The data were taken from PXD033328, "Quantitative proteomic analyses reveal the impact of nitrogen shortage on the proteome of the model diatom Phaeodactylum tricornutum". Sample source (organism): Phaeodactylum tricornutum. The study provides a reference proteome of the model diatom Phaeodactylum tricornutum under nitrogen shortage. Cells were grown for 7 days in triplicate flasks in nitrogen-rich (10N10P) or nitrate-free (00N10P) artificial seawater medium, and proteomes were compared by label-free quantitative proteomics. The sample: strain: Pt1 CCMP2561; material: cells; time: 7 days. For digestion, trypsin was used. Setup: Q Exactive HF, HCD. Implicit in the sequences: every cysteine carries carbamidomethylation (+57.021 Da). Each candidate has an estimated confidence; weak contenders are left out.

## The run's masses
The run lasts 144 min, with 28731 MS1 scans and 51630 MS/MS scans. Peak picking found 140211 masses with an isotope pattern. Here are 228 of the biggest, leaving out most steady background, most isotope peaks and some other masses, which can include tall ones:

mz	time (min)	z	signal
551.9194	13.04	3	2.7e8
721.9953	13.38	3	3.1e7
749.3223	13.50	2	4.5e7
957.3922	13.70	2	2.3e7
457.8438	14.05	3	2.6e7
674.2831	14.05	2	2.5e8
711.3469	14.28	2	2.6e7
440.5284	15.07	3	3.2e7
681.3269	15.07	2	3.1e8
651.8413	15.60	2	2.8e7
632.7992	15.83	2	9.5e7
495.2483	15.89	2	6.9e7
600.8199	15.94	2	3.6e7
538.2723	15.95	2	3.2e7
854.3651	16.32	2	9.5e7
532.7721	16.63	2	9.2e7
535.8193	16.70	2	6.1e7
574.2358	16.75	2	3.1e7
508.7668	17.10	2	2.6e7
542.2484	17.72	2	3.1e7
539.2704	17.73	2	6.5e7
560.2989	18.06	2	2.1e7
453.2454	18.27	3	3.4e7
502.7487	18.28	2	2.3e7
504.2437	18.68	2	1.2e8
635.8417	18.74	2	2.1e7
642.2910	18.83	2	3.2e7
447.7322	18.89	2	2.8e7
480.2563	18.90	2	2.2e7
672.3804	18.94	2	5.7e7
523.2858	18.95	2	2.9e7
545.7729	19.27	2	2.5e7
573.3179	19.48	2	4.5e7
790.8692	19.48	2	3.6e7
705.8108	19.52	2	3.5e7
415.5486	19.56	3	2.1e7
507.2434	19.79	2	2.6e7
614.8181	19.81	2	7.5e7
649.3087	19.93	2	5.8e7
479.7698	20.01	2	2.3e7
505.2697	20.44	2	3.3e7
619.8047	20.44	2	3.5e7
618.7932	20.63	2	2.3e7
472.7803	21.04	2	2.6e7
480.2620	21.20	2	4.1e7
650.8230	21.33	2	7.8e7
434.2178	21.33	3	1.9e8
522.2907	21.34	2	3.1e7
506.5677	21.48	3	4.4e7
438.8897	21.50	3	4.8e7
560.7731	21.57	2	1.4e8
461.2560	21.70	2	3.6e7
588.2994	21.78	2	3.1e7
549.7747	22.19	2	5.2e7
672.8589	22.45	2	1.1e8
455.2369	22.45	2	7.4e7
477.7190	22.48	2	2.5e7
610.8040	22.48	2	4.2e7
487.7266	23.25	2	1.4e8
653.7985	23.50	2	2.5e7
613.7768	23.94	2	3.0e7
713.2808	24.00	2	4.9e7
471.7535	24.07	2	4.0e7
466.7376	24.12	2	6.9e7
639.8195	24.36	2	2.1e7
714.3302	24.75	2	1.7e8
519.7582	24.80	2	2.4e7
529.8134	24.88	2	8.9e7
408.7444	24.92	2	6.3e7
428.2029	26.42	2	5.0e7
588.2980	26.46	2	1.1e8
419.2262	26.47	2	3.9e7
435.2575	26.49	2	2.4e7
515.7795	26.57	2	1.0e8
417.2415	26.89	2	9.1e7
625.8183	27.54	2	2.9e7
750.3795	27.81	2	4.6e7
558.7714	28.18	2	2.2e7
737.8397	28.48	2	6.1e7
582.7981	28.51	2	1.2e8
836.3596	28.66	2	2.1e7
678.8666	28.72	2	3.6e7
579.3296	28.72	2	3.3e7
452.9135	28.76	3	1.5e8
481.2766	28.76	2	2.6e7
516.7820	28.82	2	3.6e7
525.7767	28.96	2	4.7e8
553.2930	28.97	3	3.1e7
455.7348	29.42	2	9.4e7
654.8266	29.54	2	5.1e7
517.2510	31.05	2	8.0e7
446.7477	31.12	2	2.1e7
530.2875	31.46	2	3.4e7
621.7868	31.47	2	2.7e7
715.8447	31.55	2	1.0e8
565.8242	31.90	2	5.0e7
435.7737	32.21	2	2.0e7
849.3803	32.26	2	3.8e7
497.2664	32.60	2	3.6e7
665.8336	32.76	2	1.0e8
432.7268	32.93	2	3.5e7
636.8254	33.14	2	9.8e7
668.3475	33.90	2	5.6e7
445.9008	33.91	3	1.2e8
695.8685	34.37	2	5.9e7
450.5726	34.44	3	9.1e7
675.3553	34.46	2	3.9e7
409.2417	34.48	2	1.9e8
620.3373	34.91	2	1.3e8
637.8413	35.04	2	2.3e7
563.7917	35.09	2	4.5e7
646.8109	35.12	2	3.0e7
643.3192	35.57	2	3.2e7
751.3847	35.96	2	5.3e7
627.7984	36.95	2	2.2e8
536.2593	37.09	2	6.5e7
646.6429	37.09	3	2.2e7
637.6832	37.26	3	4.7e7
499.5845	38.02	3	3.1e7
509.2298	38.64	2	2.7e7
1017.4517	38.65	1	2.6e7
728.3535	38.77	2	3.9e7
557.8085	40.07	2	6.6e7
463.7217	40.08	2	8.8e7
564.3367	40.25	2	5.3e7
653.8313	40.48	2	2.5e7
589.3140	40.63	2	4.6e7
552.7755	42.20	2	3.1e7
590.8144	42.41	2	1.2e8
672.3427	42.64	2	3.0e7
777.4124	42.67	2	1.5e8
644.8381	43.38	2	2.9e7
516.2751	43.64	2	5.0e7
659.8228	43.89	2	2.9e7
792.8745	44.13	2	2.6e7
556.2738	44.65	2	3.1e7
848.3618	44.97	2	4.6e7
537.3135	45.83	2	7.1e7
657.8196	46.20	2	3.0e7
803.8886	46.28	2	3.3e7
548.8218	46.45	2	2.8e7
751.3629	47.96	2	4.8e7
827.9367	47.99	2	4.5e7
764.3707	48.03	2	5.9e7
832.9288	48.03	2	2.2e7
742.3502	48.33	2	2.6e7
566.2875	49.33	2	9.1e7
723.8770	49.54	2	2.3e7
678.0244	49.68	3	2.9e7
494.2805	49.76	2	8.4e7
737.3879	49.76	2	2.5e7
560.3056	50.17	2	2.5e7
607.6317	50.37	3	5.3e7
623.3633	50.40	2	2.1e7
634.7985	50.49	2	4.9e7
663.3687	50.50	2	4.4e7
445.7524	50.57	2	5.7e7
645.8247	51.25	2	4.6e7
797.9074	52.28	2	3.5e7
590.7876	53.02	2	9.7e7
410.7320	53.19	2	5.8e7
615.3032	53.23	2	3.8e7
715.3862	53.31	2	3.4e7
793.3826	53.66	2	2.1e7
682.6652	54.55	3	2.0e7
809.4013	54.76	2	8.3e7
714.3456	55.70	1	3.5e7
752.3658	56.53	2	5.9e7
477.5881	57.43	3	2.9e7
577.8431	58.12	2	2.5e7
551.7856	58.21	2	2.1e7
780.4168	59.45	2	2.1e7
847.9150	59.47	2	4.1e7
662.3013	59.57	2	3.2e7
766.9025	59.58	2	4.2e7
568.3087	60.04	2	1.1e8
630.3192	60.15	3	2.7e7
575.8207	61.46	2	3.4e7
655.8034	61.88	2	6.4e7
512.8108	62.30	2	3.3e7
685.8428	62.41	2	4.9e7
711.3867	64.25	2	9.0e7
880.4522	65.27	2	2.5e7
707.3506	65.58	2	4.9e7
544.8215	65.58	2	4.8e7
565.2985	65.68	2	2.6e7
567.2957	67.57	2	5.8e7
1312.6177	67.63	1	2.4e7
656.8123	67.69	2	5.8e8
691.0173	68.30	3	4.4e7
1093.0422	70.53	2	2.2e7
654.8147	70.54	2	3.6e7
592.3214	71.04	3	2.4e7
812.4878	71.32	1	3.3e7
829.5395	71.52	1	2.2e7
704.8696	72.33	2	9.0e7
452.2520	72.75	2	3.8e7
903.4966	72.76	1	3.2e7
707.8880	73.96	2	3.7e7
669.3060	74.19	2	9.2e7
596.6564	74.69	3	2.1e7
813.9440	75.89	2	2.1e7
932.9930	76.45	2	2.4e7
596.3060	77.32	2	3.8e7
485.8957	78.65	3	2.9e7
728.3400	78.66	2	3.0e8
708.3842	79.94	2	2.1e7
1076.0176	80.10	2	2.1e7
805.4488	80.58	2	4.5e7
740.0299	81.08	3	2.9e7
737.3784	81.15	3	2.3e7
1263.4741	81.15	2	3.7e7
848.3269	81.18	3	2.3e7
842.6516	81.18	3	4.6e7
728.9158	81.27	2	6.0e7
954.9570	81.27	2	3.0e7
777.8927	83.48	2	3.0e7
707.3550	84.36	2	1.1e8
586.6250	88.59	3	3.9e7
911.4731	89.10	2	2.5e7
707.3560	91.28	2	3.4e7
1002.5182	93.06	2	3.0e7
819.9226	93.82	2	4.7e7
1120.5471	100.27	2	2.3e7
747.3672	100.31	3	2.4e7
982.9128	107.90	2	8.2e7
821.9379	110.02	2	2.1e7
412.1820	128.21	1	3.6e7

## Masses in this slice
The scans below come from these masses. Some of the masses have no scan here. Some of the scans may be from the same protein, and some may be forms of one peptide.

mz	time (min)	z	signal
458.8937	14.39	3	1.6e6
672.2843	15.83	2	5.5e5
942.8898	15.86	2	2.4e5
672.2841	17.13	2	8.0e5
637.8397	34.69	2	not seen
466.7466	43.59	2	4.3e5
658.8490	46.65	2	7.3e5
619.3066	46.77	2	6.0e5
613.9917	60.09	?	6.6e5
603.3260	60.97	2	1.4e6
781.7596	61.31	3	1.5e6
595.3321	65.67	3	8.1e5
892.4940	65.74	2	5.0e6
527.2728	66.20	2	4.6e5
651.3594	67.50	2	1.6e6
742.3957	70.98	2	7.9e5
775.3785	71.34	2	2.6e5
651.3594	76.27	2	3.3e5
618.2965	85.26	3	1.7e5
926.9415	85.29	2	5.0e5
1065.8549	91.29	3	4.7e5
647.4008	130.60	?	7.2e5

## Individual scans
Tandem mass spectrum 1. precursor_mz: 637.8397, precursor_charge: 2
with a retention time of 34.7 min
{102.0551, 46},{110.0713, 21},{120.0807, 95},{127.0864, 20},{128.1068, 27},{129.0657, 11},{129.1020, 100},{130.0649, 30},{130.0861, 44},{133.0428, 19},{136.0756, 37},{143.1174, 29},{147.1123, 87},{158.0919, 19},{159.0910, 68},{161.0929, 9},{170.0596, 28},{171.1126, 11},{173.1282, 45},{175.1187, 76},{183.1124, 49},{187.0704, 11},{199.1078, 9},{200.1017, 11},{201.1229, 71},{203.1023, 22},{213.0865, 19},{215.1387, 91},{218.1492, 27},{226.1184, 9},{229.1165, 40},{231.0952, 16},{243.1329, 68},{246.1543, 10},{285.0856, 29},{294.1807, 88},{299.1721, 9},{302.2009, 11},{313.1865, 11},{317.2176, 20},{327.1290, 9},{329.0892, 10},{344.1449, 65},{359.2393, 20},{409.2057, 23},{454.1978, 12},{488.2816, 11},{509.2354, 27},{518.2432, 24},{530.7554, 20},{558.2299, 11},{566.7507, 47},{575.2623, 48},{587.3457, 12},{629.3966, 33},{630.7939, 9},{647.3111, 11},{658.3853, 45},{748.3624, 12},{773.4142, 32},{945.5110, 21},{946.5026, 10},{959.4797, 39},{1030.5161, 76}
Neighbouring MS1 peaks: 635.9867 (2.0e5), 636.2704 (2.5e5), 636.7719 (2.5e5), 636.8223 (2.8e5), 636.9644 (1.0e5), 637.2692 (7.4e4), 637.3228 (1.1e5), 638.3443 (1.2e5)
Peaks accounted for: y1 +K at 147.1123; y2 +A at 218.1492; y3 +V at 317.2176; y6 +AQI at 629.3966; y9 +GCV at 945.5110; b2 +VT at 201.1229; y1-H2O at 129.1020; y1-NH3 at 130.0861; b2-H2O at 183.1124; a2 at 173.1282; immonium E at 102.0551; immonium C(cam) at 133.0428
Possible identities:
1. VTEGCVAQIVAK | 99%

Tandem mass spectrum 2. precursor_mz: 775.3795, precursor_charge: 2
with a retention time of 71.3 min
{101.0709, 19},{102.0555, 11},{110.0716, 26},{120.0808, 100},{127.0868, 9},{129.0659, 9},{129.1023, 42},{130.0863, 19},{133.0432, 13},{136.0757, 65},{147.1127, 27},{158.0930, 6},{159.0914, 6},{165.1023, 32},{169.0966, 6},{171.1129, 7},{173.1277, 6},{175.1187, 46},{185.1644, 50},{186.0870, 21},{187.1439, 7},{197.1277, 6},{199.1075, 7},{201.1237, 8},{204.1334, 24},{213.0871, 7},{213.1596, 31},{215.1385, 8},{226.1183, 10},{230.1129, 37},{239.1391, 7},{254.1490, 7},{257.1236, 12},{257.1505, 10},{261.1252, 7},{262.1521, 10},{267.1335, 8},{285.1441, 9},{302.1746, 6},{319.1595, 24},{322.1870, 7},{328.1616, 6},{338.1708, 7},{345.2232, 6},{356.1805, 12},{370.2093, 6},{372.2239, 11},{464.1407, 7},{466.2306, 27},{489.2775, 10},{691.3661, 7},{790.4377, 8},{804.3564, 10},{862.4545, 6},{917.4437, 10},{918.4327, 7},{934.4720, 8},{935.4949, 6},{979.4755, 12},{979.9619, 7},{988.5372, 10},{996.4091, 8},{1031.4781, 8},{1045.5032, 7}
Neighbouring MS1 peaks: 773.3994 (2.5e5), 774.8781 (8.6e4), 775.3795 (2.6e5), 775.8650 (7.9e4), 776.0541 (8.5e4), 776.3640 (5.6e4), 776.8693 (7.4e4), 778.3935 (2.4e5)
Peaks accounted for: no assignments
Possible identities: no confident match

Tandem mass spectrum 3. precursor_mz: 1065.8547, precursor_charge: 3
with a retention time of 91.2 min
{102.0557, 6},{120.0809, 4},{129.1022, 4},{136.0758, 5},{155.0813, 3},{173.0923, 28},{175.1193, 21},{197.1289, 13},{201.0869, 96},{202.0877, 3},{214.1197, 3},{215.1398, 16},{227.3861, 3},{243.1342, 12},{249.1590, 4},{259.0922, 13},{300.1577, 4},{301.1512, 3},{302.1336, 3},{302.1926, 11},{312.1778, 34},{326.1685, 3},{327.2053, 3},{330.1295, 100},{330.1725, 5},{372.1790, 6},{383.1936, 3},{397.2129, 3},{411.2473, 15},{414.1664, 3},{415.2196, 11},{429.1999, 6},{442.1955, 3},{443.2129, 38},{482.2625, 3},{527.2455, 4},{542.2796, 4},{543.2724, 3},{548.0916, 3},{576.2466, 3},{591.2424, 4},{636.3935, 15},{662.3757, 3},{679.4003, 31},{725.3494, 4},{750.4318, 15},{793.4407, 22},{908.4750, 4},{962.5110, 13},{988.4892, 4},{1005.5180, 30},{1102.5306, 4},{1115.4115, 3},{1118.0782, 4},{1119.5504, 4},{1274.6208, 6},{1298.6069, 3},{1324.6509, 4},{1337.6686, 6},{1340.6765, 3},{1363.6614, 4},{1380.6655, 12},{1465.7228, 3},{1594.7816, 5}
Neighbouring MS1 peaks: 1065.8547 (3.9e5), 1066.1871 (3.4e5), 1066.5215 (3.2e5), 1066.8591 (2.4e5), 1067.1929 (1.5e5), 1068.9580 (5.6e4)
Peaks accounted for: y1 +R at 175.1193; y2 +H at 312.1778; y3 +V at 411.2473; y5 +PK(+43.01) at 679.4003; y6 +N at 793.4407; y7 +D at 908.4750; y8 +P at 1005.5180; y9 +N at 1119.5504; y11 +FN at 1380.6655; b2 +AE at 201.0869; b3 +E at 330.1295; b4 +I at 443.2129; b5 +V at 542.2796; y5-NH3 at 662.3757; y8-NH3 at 988.4892; y9-NH3 at 1102.5306; y11-NH3 at 1363.6614; b7-H2O at 725.3494; a2 at 173.0923; a3 at 302.1336; a4 at 415.2196; internal VN at 214.1197; internal EI-CO at 215.1398; internal EI at 243.1342; internal EE at 259.0922; internal VNS at 301.1512; internal IVN at 327.2053; internal EEI at 372.1790; immonium E at 102.0557; immonium F at 120.0809; b2 iso1 at 202.0877
Possible identities:
1. AEEIVNSLGSDAM(+15.99)LLQQFNNPDNPK(+43.01)VHR | 40%

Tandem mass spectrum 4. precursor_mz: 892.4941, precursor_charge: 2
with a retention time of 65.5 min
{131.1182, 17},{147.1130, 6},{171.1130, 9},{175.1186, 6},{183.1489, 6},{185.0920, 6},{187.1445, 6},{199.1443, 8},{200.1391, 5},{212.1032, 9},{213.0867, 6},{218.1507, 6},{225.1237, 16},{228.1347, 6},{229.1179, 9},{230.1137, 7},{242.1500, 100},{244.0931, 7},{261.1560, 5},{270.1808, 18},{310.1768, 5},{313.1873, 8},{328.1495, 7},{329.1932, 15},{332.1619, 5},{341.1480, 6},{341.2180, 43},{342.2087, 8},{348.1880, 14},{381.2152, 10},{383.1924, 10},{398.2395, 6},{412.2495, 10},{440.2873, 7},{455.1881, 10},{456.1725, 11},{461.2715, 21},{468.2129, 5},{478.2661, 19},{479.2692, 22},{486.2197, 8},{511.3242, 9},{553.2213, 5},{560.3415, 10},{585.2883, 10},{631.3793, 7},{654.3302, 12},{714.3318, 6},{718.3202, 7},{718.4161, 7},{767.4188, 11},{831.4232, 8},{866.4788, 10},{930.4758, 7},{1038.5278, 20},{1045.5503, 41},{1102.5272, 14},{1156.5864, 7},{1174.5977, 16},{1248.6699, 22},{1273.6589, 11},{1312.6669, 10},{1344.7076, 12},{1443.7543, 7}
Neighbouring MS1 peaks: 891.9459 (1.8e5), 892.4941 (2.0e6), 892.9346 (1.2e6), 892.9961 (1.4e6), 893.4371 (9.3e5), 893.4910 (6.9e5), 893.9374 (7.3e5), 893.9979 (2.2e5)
Peaks accounted for: y1 +K at 147.1130; y3 +GG at 261.1560; y4 +S at 348.1880; y5 +L at 461.2715; y6 +V at 560.3415; y7 +A at 631.3793; y8 +S at 718.4161; y11 +PTE at 1045.5503; y12 +E at 1174.5977; y13 +V at 1273.6589; y14 +A at 1344.7076; b2 +LQ at 242.1500; b3 +V at 341.2180; b4 +V at 440.2873; b5 +A at 511.3242; y12-H2O at 1156.5864; b2-NH3 at 225.1237; internal VA at 171.1130; internal VV at 199.1443; internal QV-CO at 200.1391; internal QV at 228.1347; internal VE at 229.1179; internal VVA at 270.1808; internal EPT at 328.1495; internal QVVA at 398.2395; internal PTESA at 486.2197; internal PTESAV at 585.2883
Possible identities:
1. LQVVAVEPTESAVLSGGK | 99%

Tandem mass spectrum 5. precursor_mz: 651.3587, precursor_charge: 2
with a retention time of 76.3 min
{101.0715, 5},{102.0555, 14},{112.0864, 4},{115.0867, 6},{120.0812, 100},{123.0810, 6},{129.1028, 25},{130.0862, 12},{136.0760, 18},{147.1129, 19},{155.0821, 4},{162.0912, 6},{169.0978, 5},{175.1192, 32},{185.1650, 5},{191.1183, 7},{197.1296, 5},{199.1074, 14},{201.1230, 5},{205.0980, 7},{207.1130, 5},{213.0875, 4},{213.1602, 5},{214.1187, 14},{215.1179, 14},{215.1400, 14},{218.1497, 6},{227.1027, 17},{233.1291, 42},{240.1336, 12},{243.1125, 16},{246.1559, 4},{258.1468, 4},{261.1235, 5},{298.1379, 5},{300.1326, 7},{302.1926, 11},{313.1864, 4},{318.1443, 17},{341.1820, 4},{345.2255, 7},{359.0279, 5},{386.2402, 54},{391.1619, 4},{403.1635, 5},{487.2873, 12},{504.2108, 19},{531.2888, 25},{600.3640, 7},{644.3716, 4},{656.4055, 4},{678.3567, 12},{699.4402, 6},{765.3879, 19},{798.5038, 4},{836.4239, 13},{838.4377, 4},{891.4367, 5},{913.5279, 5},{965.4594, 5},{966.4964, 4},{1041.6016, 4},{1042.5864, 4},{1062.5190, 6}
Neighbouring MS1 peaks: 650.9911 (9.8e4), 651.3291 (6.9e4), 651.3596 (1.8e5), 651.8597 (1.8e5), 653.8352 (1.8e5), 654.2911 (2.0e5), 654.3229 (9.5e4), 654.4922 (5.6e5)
Peaks accounted for: y1 +K at 147.1129; y2 +A at 218.1497; y4 +PA at 386.2402; y5 +T at 487.2873; y7 +VL at 699.4402; y8 +V at 798.5038; y9 +D at 913.5279; y11 +GA at 1041.6016; b2 +(+42.01)-AF at 261.1235; b3 +G at 318.1443; b5 +AD at 504.2108; y1-H2O at 129.1028; y1-NH3 at 130.0862; y2-NH3 at 201.1230; b2-H2O at 243.1125; b3-H2O at 300.1326; a2 at 233.1291; internal PA at 169.0978; internal VL-CO at 185.1650; internal LT-H2O at 197.1296; internal TP at 199.1074; internal FG at 205.0980; internal VL at 213.1602; internal LT at 215.1400; internal PAA at 240.1336; internal TPAA at 341.1820; internal FGAD at 391.1619; immonium F at 120.0812
Possible identities:
1. (+42.01)-AFGADVVLTPAAK | 85%

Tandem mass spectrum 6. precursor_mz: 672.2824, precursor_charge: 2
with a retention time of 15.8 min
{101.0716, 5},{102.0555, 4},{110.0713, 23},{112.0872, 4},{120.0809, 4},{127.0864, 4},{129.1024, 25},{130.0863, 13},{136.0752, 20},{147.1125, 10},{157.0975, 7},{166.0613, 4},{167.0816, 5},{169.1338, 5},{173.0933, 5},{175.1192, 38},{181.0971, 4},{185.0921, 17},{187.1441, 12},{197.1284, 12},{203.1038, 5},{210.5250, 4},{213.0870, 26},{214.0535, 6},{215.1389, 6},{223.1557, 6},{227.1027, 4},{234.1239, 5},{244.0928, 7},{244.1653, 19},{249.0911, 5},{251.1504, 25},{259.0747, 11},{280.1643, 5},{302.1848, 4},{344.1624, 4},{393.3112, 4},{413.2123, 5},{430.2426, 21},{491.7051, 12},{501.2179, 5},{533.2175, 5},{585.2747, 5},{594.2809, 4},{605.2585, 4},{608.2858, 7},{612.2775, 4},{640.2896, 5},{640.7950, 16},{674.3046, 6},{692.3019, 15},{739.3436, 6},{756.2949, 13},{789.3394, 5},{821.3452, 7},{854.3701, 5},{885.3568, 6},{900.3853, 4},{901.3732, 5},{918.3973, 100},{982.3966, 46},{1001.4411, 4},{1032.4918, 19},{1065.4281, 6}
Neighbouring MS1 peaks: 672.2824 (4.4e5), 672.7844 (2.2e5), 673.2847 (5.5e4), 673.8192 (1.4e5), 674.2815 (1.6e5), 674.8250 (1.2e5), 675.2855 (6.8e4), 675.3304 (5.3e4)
Peaks accounted for: y1 +R at 175.1192; y6 at 756.2949; y7 +E at 885.3568; y8 +P at 982.3966; y8++ at 491.7051; b2 +LT at 215.1389; y6-CH4SO at 692.3019; y7-CH4SO at 821.3452; y8-CH4SO at 918.3973; y9-CH4SO at 1065.4281; b2-H2O at 197.1284; b3-H2O at 344.1624; a2 at 187.1441; p-CH4SO++ at 640.2896; immonium E at 102.0555; immonium R-NH3 at 112.0872
Possible identities:
1. LTM(+15.99)PESM(+15.99)SMER | 65%
2. LTM(+15.99)PESMSM(+15.99)ER | 35%

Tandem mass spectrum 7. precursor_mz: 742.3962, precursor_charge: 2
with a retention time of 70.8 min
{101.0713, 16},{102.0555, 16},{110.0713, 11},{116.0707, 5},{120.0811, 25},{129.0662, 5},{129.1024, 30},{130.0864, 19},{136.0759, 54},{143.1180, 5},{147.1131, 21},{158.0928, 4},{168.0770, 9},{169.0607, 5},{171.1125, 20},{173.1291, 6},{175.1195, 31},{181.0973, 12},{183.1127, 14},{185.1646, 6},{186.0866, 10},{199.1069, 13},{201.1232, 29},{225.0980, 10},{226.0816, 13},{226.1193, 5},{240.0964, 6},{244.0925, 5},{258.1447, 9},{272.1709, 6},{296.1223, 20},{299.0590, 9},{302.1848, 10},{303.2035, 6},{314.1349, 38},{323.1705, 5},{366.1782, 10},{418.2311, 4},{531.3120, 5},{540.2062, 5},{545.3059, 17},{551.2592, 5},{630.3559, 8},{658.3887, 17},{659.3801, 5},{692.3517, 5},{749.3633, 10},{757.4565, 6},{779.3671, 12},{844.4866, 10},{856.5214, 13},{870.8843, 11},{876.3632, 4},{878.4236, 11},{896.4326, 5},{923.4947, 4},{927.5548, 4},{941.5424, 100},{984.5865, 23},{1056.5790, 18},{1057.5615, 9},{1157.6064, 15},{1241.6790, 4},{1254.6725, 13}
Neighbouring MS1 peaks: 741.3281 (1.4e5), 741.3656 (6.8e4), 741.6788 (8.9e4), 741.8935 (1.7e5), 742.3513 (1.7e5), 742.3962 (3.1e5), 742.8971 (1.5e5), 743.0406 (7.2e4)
Peaks accounted for: y1 +R at 175.1195; y5 at 630.3559; y7 +IL at 856.5214; y8 +A at 927.5548; y9 +G at 984.5865; y11 +EQ at 1241.6790; y1-NH3 at 158.0928; b2-H2O at 225.0980; b2-NH3 at 226.0816; b5-NH3 at 540.2062; a1 at 101.0713; immonium E at 102.0555
Possible identities:
1. QNEQGAILNEVLR | 98%
Looks chimeric with: EVPTDPSVLGELAR/2 at m/z 741.89, with y5 at 545.3059; y6 at 658.3887; y7 at 757.4565; y8 at 844.4866; y9 at 941.5424; y11 at 1157.6064; y12 at 1254.6725

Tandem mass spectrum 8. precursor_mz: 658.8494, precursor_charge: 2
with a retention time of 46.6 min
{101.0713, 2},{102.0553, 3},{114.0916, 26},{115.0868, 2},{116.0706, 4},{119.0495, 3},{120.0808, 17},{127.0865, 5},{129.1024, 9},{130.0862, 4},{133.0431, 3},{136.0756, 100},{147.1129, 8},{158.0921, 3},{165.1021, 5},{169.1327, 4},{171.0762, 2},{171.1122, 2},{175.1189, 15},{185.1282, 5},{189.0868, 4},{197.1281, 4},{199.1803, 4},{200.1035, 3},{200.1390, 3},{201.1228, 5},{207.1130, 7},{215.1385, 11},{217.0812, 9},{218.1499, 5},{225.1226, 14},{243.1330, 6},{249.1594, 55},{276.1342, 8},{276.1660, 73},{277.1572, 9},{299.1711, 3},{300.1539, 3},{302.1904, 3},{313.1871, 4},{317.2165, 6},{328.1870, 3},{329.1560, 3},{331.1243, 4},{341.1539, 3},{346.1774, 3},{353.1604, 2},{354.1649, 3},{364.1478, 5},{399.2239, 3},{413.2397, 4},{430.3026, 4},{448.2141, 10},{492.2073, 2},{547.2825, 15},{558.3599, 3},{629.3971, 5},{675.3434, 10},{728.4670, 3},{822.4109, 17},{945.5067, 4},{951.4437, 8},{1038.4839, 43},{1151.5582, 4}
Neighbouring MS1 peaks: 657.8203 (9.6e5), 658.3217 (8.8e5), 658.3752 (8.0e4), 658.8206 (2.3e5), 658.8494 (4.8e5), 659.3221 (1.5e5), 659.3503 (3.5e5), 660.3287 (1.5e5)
Compared with scan 1, the neutral mass is about 42.02 Da heavier. The peaks in common include that scan's y1, y2, y3, y6 and y9.
Peaks accounted for: y1 +K at 147.1129; y2 +A at 218.1499; y3 +V at 317.2165; y4 +I at 430.3026; y5 +Q at 558.3599; y6 +A at 629.3971; y7 +V at 728.4670; y9 +GC at 945.5067; b2 +(+42.01)-VT at 243.1330; y1-H2O at 129.1024; y1-NH3 at 130.0862; y2-H2O at 200.1390; y2-NH3 at 201.1228; b2-H2O at 225.1226; b3-H2O at 354.1649; a1 at 114.0916; a2 at 215.1385; immonium Q at 101.0713; immonium E at 102.0553; immonium C(cam) at 133.0431
Possible identities:
1. (+42.01)-VTEGCVAQIVAK | 75%

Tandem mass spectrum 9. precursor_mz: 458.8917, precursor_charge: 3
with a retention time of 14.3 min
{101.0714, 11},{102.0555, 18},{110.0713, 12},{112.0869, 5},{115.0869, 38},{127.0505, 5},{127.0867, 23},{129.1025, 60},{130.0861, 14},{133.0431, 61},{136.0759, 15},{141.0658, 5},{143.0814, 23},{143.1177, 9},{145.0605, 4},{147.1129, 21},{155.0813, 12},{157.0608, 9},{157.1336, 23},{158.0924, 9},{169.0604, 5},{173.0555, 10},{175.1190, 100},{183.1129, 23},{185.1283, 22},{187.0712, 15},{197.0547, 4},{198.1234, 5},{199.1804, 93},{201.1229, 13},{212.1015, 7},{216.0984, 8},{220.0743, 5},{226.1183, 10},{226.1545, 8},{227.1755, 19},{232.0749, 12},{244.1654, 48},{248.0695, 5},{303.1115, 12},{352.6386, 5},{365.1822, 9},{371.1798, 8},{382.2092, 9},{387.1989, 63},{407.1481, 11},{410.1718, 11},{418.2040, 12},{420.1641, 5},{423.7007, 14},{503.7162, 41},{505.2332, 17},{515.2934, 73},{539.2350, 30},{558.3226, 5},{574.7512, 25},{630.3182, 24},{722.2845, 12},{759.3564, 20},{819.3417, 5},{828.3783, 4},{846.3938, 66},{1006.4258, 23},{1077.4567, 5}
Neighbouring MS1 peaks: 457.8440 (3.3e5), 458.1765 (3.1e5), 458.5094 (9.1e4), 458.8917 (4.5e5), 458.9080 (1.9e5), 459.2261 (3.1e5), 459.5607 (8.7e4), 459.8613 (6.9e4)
Peaks accounted for: y1 +R at 175.1190; y3 +PD at 387.1989; y4 +K at 515.2934; y5 +D at 630.3182; y6 +E at 759.3564; y7 +S at 846.3938; y7++ at 423.7007; y8 +C at 1006.4258; y8++ at 503.7162; y9 +A at 1077.4567; y9++ at 539.2350; y10++ +A at 574.7512; b2 +LL at 227.1755; y1-NH3 at 158.0924; y6-H2O++ at 371.1798; y7-H2O at 828.3783; a2 at 199.1804; internal AA-CO at 115.0869; internal AA at 143.0814; internal LA-CO at 157.1336; internal LA at 185.1283; internal CS-CO at 220.0743; internal KP at 226.1545; internal AC at 232.0749; internal CS at 248.0695; internal AAC at 303.1115; immonium E at 102.0555; immonium R-NH3 at 112.0869; immonium C(cam) at 133.0431
Possible identities:
1. LLAACSEDKPDR | 90%

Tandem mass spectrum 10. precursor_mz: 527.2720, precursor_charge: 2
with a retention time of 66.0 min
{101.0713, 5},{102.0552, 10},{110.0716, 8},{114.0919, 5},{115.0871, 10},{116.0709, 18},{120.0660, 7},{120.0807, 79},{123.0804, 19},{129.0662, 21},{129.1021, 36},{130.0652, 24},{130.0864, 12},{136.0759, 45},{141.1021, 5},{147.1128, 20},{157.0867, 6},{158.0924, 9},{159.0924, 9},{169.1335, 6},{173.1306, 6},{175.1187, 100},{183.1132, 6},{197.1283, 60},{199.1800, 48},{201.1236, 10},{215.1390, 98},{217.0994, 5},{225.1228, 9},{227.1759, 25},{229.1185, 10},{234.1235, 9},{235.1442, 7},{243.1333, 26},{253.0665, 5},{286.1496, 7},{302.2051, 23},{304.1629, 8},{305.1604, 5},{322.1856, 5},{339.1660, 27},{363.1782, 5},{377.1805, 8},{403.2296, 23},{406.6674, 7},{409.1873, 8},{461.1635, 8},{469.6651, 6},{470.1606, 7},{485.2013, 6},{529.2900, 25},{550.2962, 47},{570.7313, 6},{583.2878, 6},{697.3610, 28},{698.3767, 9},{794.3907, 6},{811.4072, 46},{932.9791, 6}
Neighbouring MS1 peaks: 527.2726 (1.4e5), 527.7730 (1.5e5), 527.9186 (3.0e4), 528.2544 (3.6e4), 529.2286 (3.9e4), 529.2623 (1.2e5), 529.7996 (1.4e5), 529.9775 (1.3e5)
Peaks accounted for: y1 +R at 175.1187; y2 +E at 304.1629; y3 +V at 403.2296; y4 +F at 550.2962; y5 +F at 697.3610; y6 +N at 811.4072; b2 +EI at 243.1333; y1-NH3 at 158.0924; y2-H2O at 286.1496; b2-H2O at 225.1228; b3-H2O at 339.1660; a1 at 102.0552; a2 at 215.1390; internal VE-CO at 201.1236; internal VE at 229.1185; internal NFF at 409.1873; immonium F at 120.0807
Possible identities:
1. EINFFVER | 99%

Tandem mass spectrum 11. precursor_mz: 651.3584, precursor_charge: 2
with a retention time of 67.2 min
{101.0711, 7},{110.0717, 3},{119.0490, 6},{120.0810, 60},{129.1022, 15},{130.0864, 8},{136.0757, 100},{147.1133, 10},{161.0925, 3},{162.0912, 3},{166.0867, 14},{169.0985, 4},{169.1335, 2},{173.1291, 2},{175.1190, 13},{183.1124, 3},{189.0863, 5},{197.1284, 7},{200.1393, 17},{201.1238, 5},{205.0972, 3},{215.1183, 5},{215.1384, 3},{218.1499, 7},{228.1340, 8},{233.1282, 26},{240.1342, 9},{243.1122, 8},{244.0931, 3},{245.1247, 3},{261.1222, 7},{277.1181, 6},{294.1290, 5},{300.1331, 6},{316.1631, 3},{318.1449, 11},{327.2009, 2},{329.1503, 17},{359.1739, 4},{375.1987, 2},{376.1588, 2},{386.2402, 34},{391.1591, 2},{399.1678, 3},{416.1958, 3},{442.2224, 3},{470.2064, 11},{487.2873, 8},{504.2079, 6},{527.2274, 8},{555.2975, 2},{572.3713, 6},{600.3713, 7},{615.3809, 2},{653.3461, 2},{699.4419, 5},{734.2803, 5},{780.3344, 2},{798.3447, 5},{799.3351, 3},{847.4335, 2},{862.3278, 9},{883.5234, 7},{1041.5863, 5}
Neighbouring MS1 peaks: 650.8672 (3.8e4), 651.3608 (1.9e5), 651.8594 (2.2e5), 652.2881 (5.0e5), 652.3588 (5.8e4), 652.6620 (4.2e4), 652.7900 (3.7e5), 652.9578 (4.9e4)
The same precursor as scan 5, but 9 min earlier. The peaks in common include scan 5's b3, b5, y1, y2, y4, y5, y7 and y11.
Peaks accounted for: y1 +K at 147.1133; y2 +A at 218.1499; y4 +PA at 386.2402; y5 +T at 487.2873; y6 +L at 600.3713; y7 +V at 699.4419; y11 at 1041.5863; b2 +(+42.01)-AF at 261.1222; b3 +G at 318.1449; b5 +AD at 504.2079; y1-H2O at 129.1022; y1-NH3 at 130.0864; y2-H2O at 200.1393; y2-NH3 at 201.1238; b2-H2O at 243.1122; b3-H2O at 300.1331; a2 at 233.1282; internal PAA at 240.1342; internal GAD at 244.0931; internal FGAD at 391.1591; immonium F at 120.0810
Possible identities:
1. (+42.01)-AFGADVVLTPAAK | 85%

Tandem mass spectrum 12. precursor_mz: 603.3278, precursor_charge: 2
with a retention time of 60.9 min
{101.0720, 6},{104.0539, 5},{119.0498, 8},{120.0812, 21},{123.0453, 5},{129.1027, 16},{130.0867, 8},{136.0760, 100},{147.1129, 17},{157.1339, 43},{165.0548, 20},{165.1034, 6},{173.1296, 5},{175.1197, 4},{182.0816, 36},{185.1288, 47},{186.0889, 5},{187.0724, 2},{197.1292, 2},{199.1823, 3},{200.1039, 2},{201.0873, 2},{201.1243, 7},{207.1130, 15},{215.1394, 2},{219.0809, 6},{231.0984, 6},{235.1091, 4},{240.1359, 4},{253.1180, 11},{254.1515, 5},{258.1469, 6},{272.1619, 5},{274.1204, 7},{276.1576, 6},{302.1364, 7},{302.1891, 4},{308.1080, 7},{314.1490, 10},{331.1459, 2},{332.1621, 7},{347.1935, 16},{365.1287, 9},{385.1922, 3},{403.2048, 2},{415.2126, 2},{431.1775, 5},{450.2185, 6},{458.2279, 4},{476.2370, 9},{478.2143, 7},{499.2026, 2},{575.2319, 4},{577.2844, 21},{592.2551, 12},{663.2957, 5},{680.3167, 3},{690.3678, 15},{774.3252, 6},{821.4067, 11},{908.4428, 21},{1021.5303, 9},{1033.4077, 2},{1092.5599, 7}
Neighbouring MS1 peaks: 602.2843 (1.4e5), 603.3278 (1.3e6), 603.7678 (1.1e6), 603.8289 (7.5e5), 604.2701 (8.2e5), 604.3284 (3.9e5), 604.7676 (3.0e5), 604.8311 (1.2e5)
Peaks accounted for: y1 +K at 147.1129; y2 +E at 276.1576; y3 +A at 347.1935; y4 +E at 476.2370; y5 +T at 577.2844; y6 +I at 690.3678; y7 +M at 821.4067; y8 +S at 908.4428; y9 +L at 1021.5303; y10 +A at 1092.5599; b2 +IA at 185.1288; y1-H2O at 129.1027; y1-NH3 at 130.0867; y2-H2O at 258.1469; y4-H2O at 458.2279; a2 at 157.1339; internal ALS-H2O at 254.1515; internal ALS at 272.1619; internal TEA at 302.1364; internal LSM at 332.1621; internal ALSM at 403.2048; internal TEAE at 431.1775; immonium M at 104.0539
Possible identities:
1. IALSMITEAEK | 99%

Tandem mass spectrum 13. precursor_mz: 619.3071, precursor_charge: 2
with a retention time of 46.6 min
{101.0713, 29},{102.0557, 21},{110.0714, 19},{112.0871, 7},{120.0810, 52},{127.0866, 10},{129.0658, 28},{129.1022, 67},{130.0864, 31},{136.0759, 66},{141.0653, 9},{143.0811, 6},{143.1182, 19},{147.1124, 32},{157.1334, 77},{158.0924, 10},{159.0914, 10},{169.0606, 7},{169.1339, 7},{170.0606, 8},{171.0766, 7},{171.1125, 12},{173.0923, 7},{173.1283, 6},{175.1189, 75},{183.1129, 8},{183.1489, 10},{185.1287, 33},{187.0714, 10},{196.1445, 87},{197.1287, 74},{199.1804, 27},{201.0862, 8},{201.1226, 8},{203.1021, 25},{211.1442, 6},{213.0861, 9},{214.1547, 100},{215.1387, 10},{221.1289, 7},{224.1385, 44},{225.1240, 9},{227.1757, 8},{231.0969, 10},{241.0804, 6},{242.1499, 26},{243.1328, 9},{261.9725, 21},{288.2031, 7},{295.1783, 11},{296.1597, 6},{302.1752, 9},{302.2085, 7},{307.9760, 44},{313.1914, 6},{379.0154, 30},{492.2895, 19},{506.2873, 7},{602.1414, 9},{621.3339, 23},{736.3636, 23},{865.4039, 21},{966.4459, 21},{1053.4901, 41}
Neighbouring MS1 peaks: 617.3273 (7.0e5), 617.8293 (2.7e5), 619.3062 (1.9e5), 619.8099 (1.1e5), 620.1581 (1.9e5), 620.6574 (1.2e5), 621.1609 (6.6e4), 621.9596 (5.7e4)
Peaks accounted for: y1 +R at 175.1189; y2 +L at 288.2031; y4 +GF at 492.2895; y5 +E at 621.3339; y6 +D at 736.3636; y7 +E at 865.4039; y8 +T at 966.4459; y9 +S at 1053.4901; b2 +AL at 185.1287; y1-NH3 at 158.0924; a2 at 157.1334; immonium E at 102.0557; immonium R-NH3 at 112.0871; immonium F at 120.0810
Possible identities:
1. ALSTEDEGFLR | 99%

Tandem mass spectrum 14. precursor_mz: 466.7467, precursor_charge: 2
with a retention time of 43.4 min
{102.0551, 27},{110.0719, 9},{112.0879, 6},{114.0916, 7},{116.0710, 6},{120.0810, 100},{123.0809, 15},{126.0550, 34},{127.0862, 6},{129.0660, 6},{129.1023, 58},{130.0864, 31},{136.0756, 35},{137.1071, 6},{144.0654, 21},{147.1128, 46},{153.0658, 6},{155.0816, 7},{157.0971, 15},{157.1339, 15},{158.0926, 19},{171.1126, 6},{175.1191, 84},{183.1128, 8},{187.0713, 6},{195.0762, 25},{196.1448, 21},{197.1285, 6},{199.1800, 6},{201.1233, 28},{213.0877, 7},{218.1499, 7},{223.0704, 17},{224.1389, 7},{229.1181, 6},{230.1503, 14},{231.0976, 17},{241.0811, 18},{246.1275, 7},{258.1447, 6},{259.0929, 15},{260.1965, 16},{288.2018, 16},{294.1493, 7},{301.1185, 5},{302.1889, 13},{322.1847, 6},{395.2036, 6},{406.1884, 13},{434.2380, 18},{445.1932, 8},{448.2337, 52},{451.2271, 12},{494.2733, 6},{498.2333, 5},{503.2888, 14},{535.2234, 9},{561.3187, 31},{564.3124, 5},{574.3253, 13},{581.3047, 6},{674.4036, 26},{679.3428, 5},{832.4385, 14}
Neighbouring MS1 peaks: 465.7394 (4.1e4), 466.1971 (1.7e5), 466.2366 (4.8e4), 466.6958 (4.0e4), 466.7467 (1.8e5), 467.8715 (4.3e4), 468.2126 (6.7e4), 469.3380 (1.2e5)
Peaks accounted for: y1 +R at 175.1191; y2 +I at 288.2018; y3 +C at 448.2337; y4 +I at 561.3187; y5 +L at 674.4036; b2 +EE at 259.0929; y1-NH3 at 158.0926; b2-H2O at 241.0811; a1 at 102.0551; a2 at 231.0976; immonium R-NH3 at 112.0879
Possible identities:
1. EELICIR | 85%

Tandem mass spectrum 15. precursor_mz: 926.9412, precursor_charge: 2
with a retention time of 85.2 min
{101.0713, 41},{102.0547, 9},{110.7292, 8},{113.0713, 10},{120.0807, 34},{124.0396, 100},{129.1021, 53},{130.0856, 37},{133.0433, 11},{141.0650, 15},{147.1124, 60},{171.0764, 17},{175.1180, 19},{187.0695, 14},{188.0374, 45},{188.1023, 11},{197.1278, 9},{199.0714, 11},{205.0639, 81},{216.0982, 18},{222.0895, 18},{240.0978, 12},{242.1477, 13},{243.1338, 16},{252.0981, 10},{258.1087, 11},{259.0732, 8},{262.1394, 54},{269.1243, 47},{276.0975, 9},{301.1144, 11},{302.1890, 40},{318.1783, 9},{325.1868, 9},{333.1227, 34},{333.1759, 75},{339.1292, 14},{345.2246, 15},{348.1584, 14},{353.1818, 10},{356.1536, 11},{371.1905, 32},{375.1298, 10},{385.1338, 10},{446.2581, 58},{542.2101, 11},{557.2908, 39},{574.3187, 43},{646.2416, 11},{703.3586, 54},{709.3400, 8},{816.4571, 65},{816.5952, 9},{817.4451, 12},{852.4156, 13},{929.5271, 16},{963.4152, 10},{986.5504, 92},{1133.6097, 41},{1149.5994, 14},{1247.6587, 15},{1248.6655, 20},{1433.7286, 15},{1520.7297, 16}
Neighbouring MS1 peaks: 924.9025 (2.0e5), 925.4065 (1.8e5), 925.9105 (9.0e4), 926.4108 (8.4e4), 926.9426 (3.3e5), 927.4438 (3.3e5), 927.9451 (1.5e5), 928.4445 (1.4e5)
Peaks accounted for: y1 +K at 147.1124; y2 +D at 262.1394; y3 +A at 333.1759; y4 +L at 446.2581; y5 +Q at 574.3187; y6 +E at 703.3586; y8 +LL at 929.5271; y9 +G at 986.5504; y10 +F at 1133.6097; y11 +N at 1247.6587; y13 +GE at 1433.7286; b2 +GM(+15.99) at 205.0639; b3 +Q at 333.1227; y1-H2O at 129.1021; y1-NH3 at 130.0856; y5-NH3 at 557.2908; b2-CH4SO at 141.0650; b3-CH4SO at 269.1243; b4-CH4SO at 356.1536; internal GE at 187.0695; internal QS-CO at 188.1023; internal QS at 216.0982; internal EQ-H2O at 240.0978; internal QL at 242.1477; internal LE at 243.1338; internal EQ at 258.1087; internal GEN at 301.1144; internal FGL at 318.1783; internal LEQ-H2O at 353.1818; internal LEQ at 371.1905; immonium Q at 101.0713; immonium E at 102.0547; immonium F at 120.0807; y11 iso1 at 1248.6655
Possible identities:
1. GM(+15.99)QSGENFGLLEQLADK | 99%

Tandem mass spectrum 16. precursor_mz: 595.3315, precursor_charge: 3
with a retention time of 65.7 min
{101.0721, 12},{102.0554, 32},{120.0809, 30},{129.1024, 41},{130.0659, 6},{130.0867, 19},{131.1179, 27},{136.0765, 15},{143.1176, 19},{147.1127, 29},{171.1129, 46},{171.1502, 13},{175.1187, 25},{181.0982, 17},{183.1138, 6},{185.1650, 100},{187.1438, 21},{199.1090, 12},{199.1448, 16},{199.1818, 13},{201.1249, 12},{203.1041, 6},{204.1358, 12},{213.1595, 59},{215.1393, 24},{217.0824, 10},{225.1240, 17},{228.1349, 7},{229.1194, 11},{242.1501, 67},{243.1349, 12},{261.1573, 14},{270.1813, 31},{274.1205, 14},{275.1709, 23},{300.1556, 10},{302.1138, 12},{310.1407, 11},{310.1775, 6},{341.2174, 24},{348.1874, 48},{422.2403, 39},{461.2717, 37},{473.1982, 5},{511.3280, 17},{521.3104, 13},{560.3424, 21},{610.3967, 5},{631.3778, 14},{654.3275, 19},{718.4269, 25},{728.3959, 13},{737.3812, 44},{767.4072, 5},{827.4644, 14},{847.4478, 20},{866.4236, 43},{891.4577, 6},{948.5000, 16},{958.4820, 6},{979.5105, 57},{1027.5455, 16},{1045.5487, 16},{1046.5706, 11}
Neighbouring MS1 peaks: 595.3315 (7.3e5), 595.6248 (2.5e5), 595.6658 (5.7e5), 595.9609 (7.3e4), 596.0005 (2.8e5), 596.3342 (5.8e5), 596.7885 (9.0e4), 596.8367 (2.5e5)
Same neutral mass as scan 4, at another charge and at about the same time. Recurring here: scan 4's b5, y1, y3, y4, y5, y6, y7 and y11.
Peaks accounted for: y1 +K at 147.1127; y2 +G at 204.1358; y3 +G at 261.1573; y4 +S at 348.1874; y5 +L at 461.2717; y6 +V at 560.3424; y7 +A at 631.3778; y9 +ES at 847.4478; y10 +T at 948.5000; y11 +P at 1045.5487; b2 +LQ at 242.1501; b3 +V at 341.2174; b5 +VA at 511.3280; b6 +V at 610.3967; y1-H2O at 129.1024; y1-NH3 at 130.0867; y11-H2O at 1027.5455; b2-NH3 at 225.1240; internal VVA at 270.1813; internal AVE at 300.1556; immonium Q at 101.0721; immonium E at 102.0554
Possible identities:
1. LQVVAVEPTESAVLSGGK | 99%

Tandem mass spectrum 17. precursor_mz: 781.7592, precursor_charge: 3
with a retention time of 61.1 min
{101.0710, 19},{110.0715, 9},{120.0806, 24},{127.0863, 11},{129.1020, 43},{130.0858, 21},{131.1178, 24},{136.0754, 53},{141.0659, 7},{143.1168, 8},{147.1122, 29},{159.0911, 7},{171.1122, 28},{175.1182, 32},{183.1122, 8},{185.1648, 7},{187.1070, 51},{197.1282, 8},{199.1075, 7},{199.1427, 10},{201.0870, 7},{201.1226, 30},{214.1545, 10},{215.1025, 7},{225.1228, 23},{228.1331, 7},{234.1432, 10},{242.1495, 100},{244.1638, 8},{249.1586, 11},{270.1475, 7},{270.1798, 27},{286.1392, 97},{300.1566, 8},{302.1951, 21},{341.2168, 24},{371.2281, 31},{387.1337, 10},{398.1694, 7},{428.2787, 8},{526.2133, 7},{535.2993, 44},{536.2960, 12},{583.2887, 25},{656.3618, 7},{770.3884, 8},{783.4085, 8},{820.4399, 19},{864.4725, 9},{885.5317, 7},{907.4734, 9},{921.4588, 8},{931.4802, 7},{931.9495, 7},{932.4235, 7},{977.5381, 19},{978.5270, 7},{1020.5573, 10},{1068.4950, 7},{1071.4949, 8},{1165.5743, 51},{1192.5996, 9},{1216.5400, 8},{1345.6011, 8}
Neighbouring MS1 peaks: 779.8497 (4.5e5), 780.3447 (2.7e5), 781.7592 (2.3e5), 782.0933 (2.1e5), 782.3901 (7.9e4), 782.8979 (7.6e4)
Peaks accounted for: y1 +K at 147.1122; y5 at 535.2993; y8 +GGK(+43.01) at 820.4399; y9 +S at 907.4734; y10 +L at 1020.5573; b2 +LQ at 242.1495; b3 +V at 341.2168; y1-H2O at 129.1020; y1-NH3 at 130.0858; b2-NH3 at 225.1228; a2 at 214.1545; internal VVA at 270.1798; internal AVE at 300.1566; internal SAVL at 371.2281; immonium Q at 101.0710; immonium H at 110.0715
Possible identities:
1. LQVVAVEPTESAVLSGGK(+43.01)PGPHK | 40%

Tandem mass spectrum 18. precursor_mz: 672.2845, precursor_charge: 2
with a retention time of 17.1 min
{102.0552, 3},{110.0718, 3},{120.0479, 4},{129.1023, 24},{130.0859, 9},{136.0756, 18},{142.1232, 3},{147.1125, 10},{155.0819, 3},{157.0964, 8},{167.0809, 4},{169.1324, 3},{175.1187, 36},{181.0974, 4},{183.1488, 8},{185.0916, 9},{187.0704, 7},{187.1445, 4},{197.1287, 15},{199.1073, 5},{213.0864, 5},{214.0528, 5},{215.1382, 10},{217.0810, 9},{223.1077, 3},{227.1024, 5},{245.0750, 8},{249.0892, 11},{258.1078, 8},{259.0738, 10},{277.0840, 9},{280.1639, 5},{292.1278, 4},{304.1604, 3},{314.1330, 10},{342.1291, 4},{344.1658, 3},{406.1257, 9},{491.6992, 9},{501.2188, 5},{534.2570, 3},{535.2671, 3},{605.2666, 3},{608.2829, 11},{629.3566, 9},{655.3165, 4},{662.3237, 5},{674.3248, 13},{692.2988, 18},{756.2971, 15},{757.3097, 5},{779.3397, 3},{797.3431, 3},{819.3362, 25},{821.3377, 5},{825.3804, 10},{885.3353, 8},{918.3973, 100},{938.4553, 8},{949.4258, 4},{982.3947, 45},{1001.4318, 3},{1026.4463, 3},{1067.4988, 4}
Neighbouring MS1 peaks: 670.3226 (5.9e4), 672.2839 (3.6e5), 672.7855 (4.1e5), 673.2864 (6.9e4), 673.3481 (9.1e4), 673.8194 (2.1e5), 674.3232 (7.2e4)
Peaks accounted for: y1 +R at 175.1187; y2 +E at 304.1604; y6 at 756.2971; y7 +E at 885.3353; y8 +P at 982.3947; y8++ at 491.6992; b2 +LT at 215.1382; y5-CH4SO at 605.2666; y6-CH4SO at 692.2988; y7-CH4SO at 821.3377; y8-CH4SO at 918.3973; b2-H2O at 197.1287; b3-H2O at 344.1658; a2 at 187.1445; internal PES at 314.1330; immonium E at 102.0552
Possible identities:
1. LTM(+15.99)PESM(+15.99)SMER | 70%
2. LTM(+15.99)PESMSM(+15.99)ER | 30%

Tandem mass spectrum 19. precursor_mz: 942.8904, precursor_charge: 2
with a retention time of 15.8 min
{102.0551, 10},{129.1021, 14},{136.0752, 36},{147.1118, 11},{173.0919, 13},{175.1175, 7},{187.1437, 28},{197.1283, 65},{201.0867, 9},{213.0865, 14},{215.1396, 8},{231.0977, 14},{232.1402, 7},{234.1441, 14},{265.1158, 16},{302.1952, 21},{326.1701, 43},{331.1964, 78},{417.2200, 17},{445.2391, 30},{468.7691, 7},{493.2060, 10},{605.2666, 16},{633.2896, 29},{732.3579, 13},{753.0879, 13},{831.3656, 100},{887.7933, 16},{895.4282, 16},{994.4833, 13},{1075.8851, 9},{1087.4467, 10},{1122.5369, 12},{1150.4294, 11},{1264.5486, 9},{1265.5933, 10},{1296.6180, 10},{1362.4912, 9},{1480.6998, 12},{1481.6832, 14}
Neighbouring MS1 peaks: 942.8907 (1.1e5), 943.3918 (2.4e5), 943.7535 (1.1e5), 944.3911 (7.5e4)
Peaks accounted for: y1 +K at 147.1118; y2 +S at 234.1441; y3 +P at 331.1964; y4 +N at 445.2391; y5 +C at 605.2666; y7 +PE at 831.3656; y10 +GM(+15.99)D at 1150.4294; b2 +LT at 215.1396; y1-H2O at 129.1021; b2-H2O at 197.1283; b3-H2O at 326.1701; a2 at 187.1437; internal DP at 213.0865; internal TE at 231.0977; immonium E at 102.0551; immonium Y at 136.0752
Possible identities:
1. LTEYNNGM(+15.99)DPECNPSK | 99%

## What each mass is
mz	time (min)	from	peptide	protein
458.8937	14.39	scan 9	LLAACSEDKPDR	Pap-fibrillin-ii (B7GD41)
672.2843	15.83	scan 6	LTM(+15.99)PESM(+15.99)SMER (site uncertain)	CysK
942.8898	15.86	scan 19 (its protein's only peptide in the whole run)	LTEYNNGM(+15.99)DPECNPSK	PITH domain-containing protein (A0A8J9X1C1) (rests on one peptide)
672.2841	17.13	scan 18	LTM(+15.99)PESM(+15.99)SMER (site uncertain)	CysK
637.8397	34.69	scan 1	VTEGCVAQIVAK	CysK
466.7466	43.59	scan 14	EELICIR	CMP/dCMP-type deaminase domain-containing protein (B5Y593)
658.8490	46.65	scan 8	(+42.01)-VTEGCVAQIVAK (uncertain)	CysK, if the peptide is right
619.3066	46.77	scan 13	ALSTEDEGFLR	CMP/dCMP-type deaminase domain-containing protein (B5Y593)
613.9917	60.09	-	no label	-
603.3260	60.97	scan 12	IALSMITEAEK	CysK
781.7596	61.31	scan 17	LQVVAVEPTESAVLSGGK(+43.01)PGPHK (only a guess)	CysK, if the peptide is right
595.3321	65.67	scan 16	LQVVAVEPTESAVLSGGK	CysK
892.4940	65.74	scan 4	LQVVAVEPTESAVLSGGK	CysK
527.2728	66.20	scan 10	EINFFVER	Pap-fibrillin-ii (B7GD41)
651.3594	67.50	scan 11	(+42.01)-AFGADVVLTPAAK	CysK
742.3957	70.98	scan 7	QNEQGAILNEVLR	CMP/dCMP-type deaminase domain-containing protein (B5Y593)
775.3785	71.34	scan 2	no label	-
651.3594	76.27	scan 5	(+42.01)-AFGADVVLTPAAK	CysK
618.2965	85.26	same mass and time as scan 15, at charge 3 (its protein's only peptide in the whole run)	GM(+15.99)QSGENFGLLEQLADK	Electron transfer flavoprotein subunit alpha (B7FZ93) (rests on one peptide)
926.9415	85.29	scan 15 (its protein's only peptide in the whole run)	GM(+15.99)QSGENFGLLEQLADK	Electron transfer flavoprotein subunit alpha (B7FZ93) (rests on one peptide)
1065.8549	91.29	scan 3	AEEIVNSLGSDAM(+15.99)LLQQFNNPDNPK(+43.01)VHR (only a guess)	CysK, if the peptide is right
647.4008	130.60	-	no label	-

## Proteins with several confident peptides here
- Scans 1, 4, 5, 6, 11, 12, 16 and 18: 5 peptides of Cysteine synthase (CysK, B7S487). These scans cover residues 34-45, 59-69, 105-115, 121-133 and 211-228 of its 336 residues. Scans 3, 8 and 17 may belong here too.
- Scans 7, 13 and 14: 3 peptides of CMP/dCMP-type deaminase domain-containing protein (PHATR_33427, B5Y593). These scans cover residues 44-54, 125-137 and 310-316 of its 386 residues.
- Scans 9 and 10: 2 peptides of Pap-fibrillin-ii (PHATRDRAFT_55153, B7GD41). These scans cover residues 76-87 and 125-132 of its 229 residues.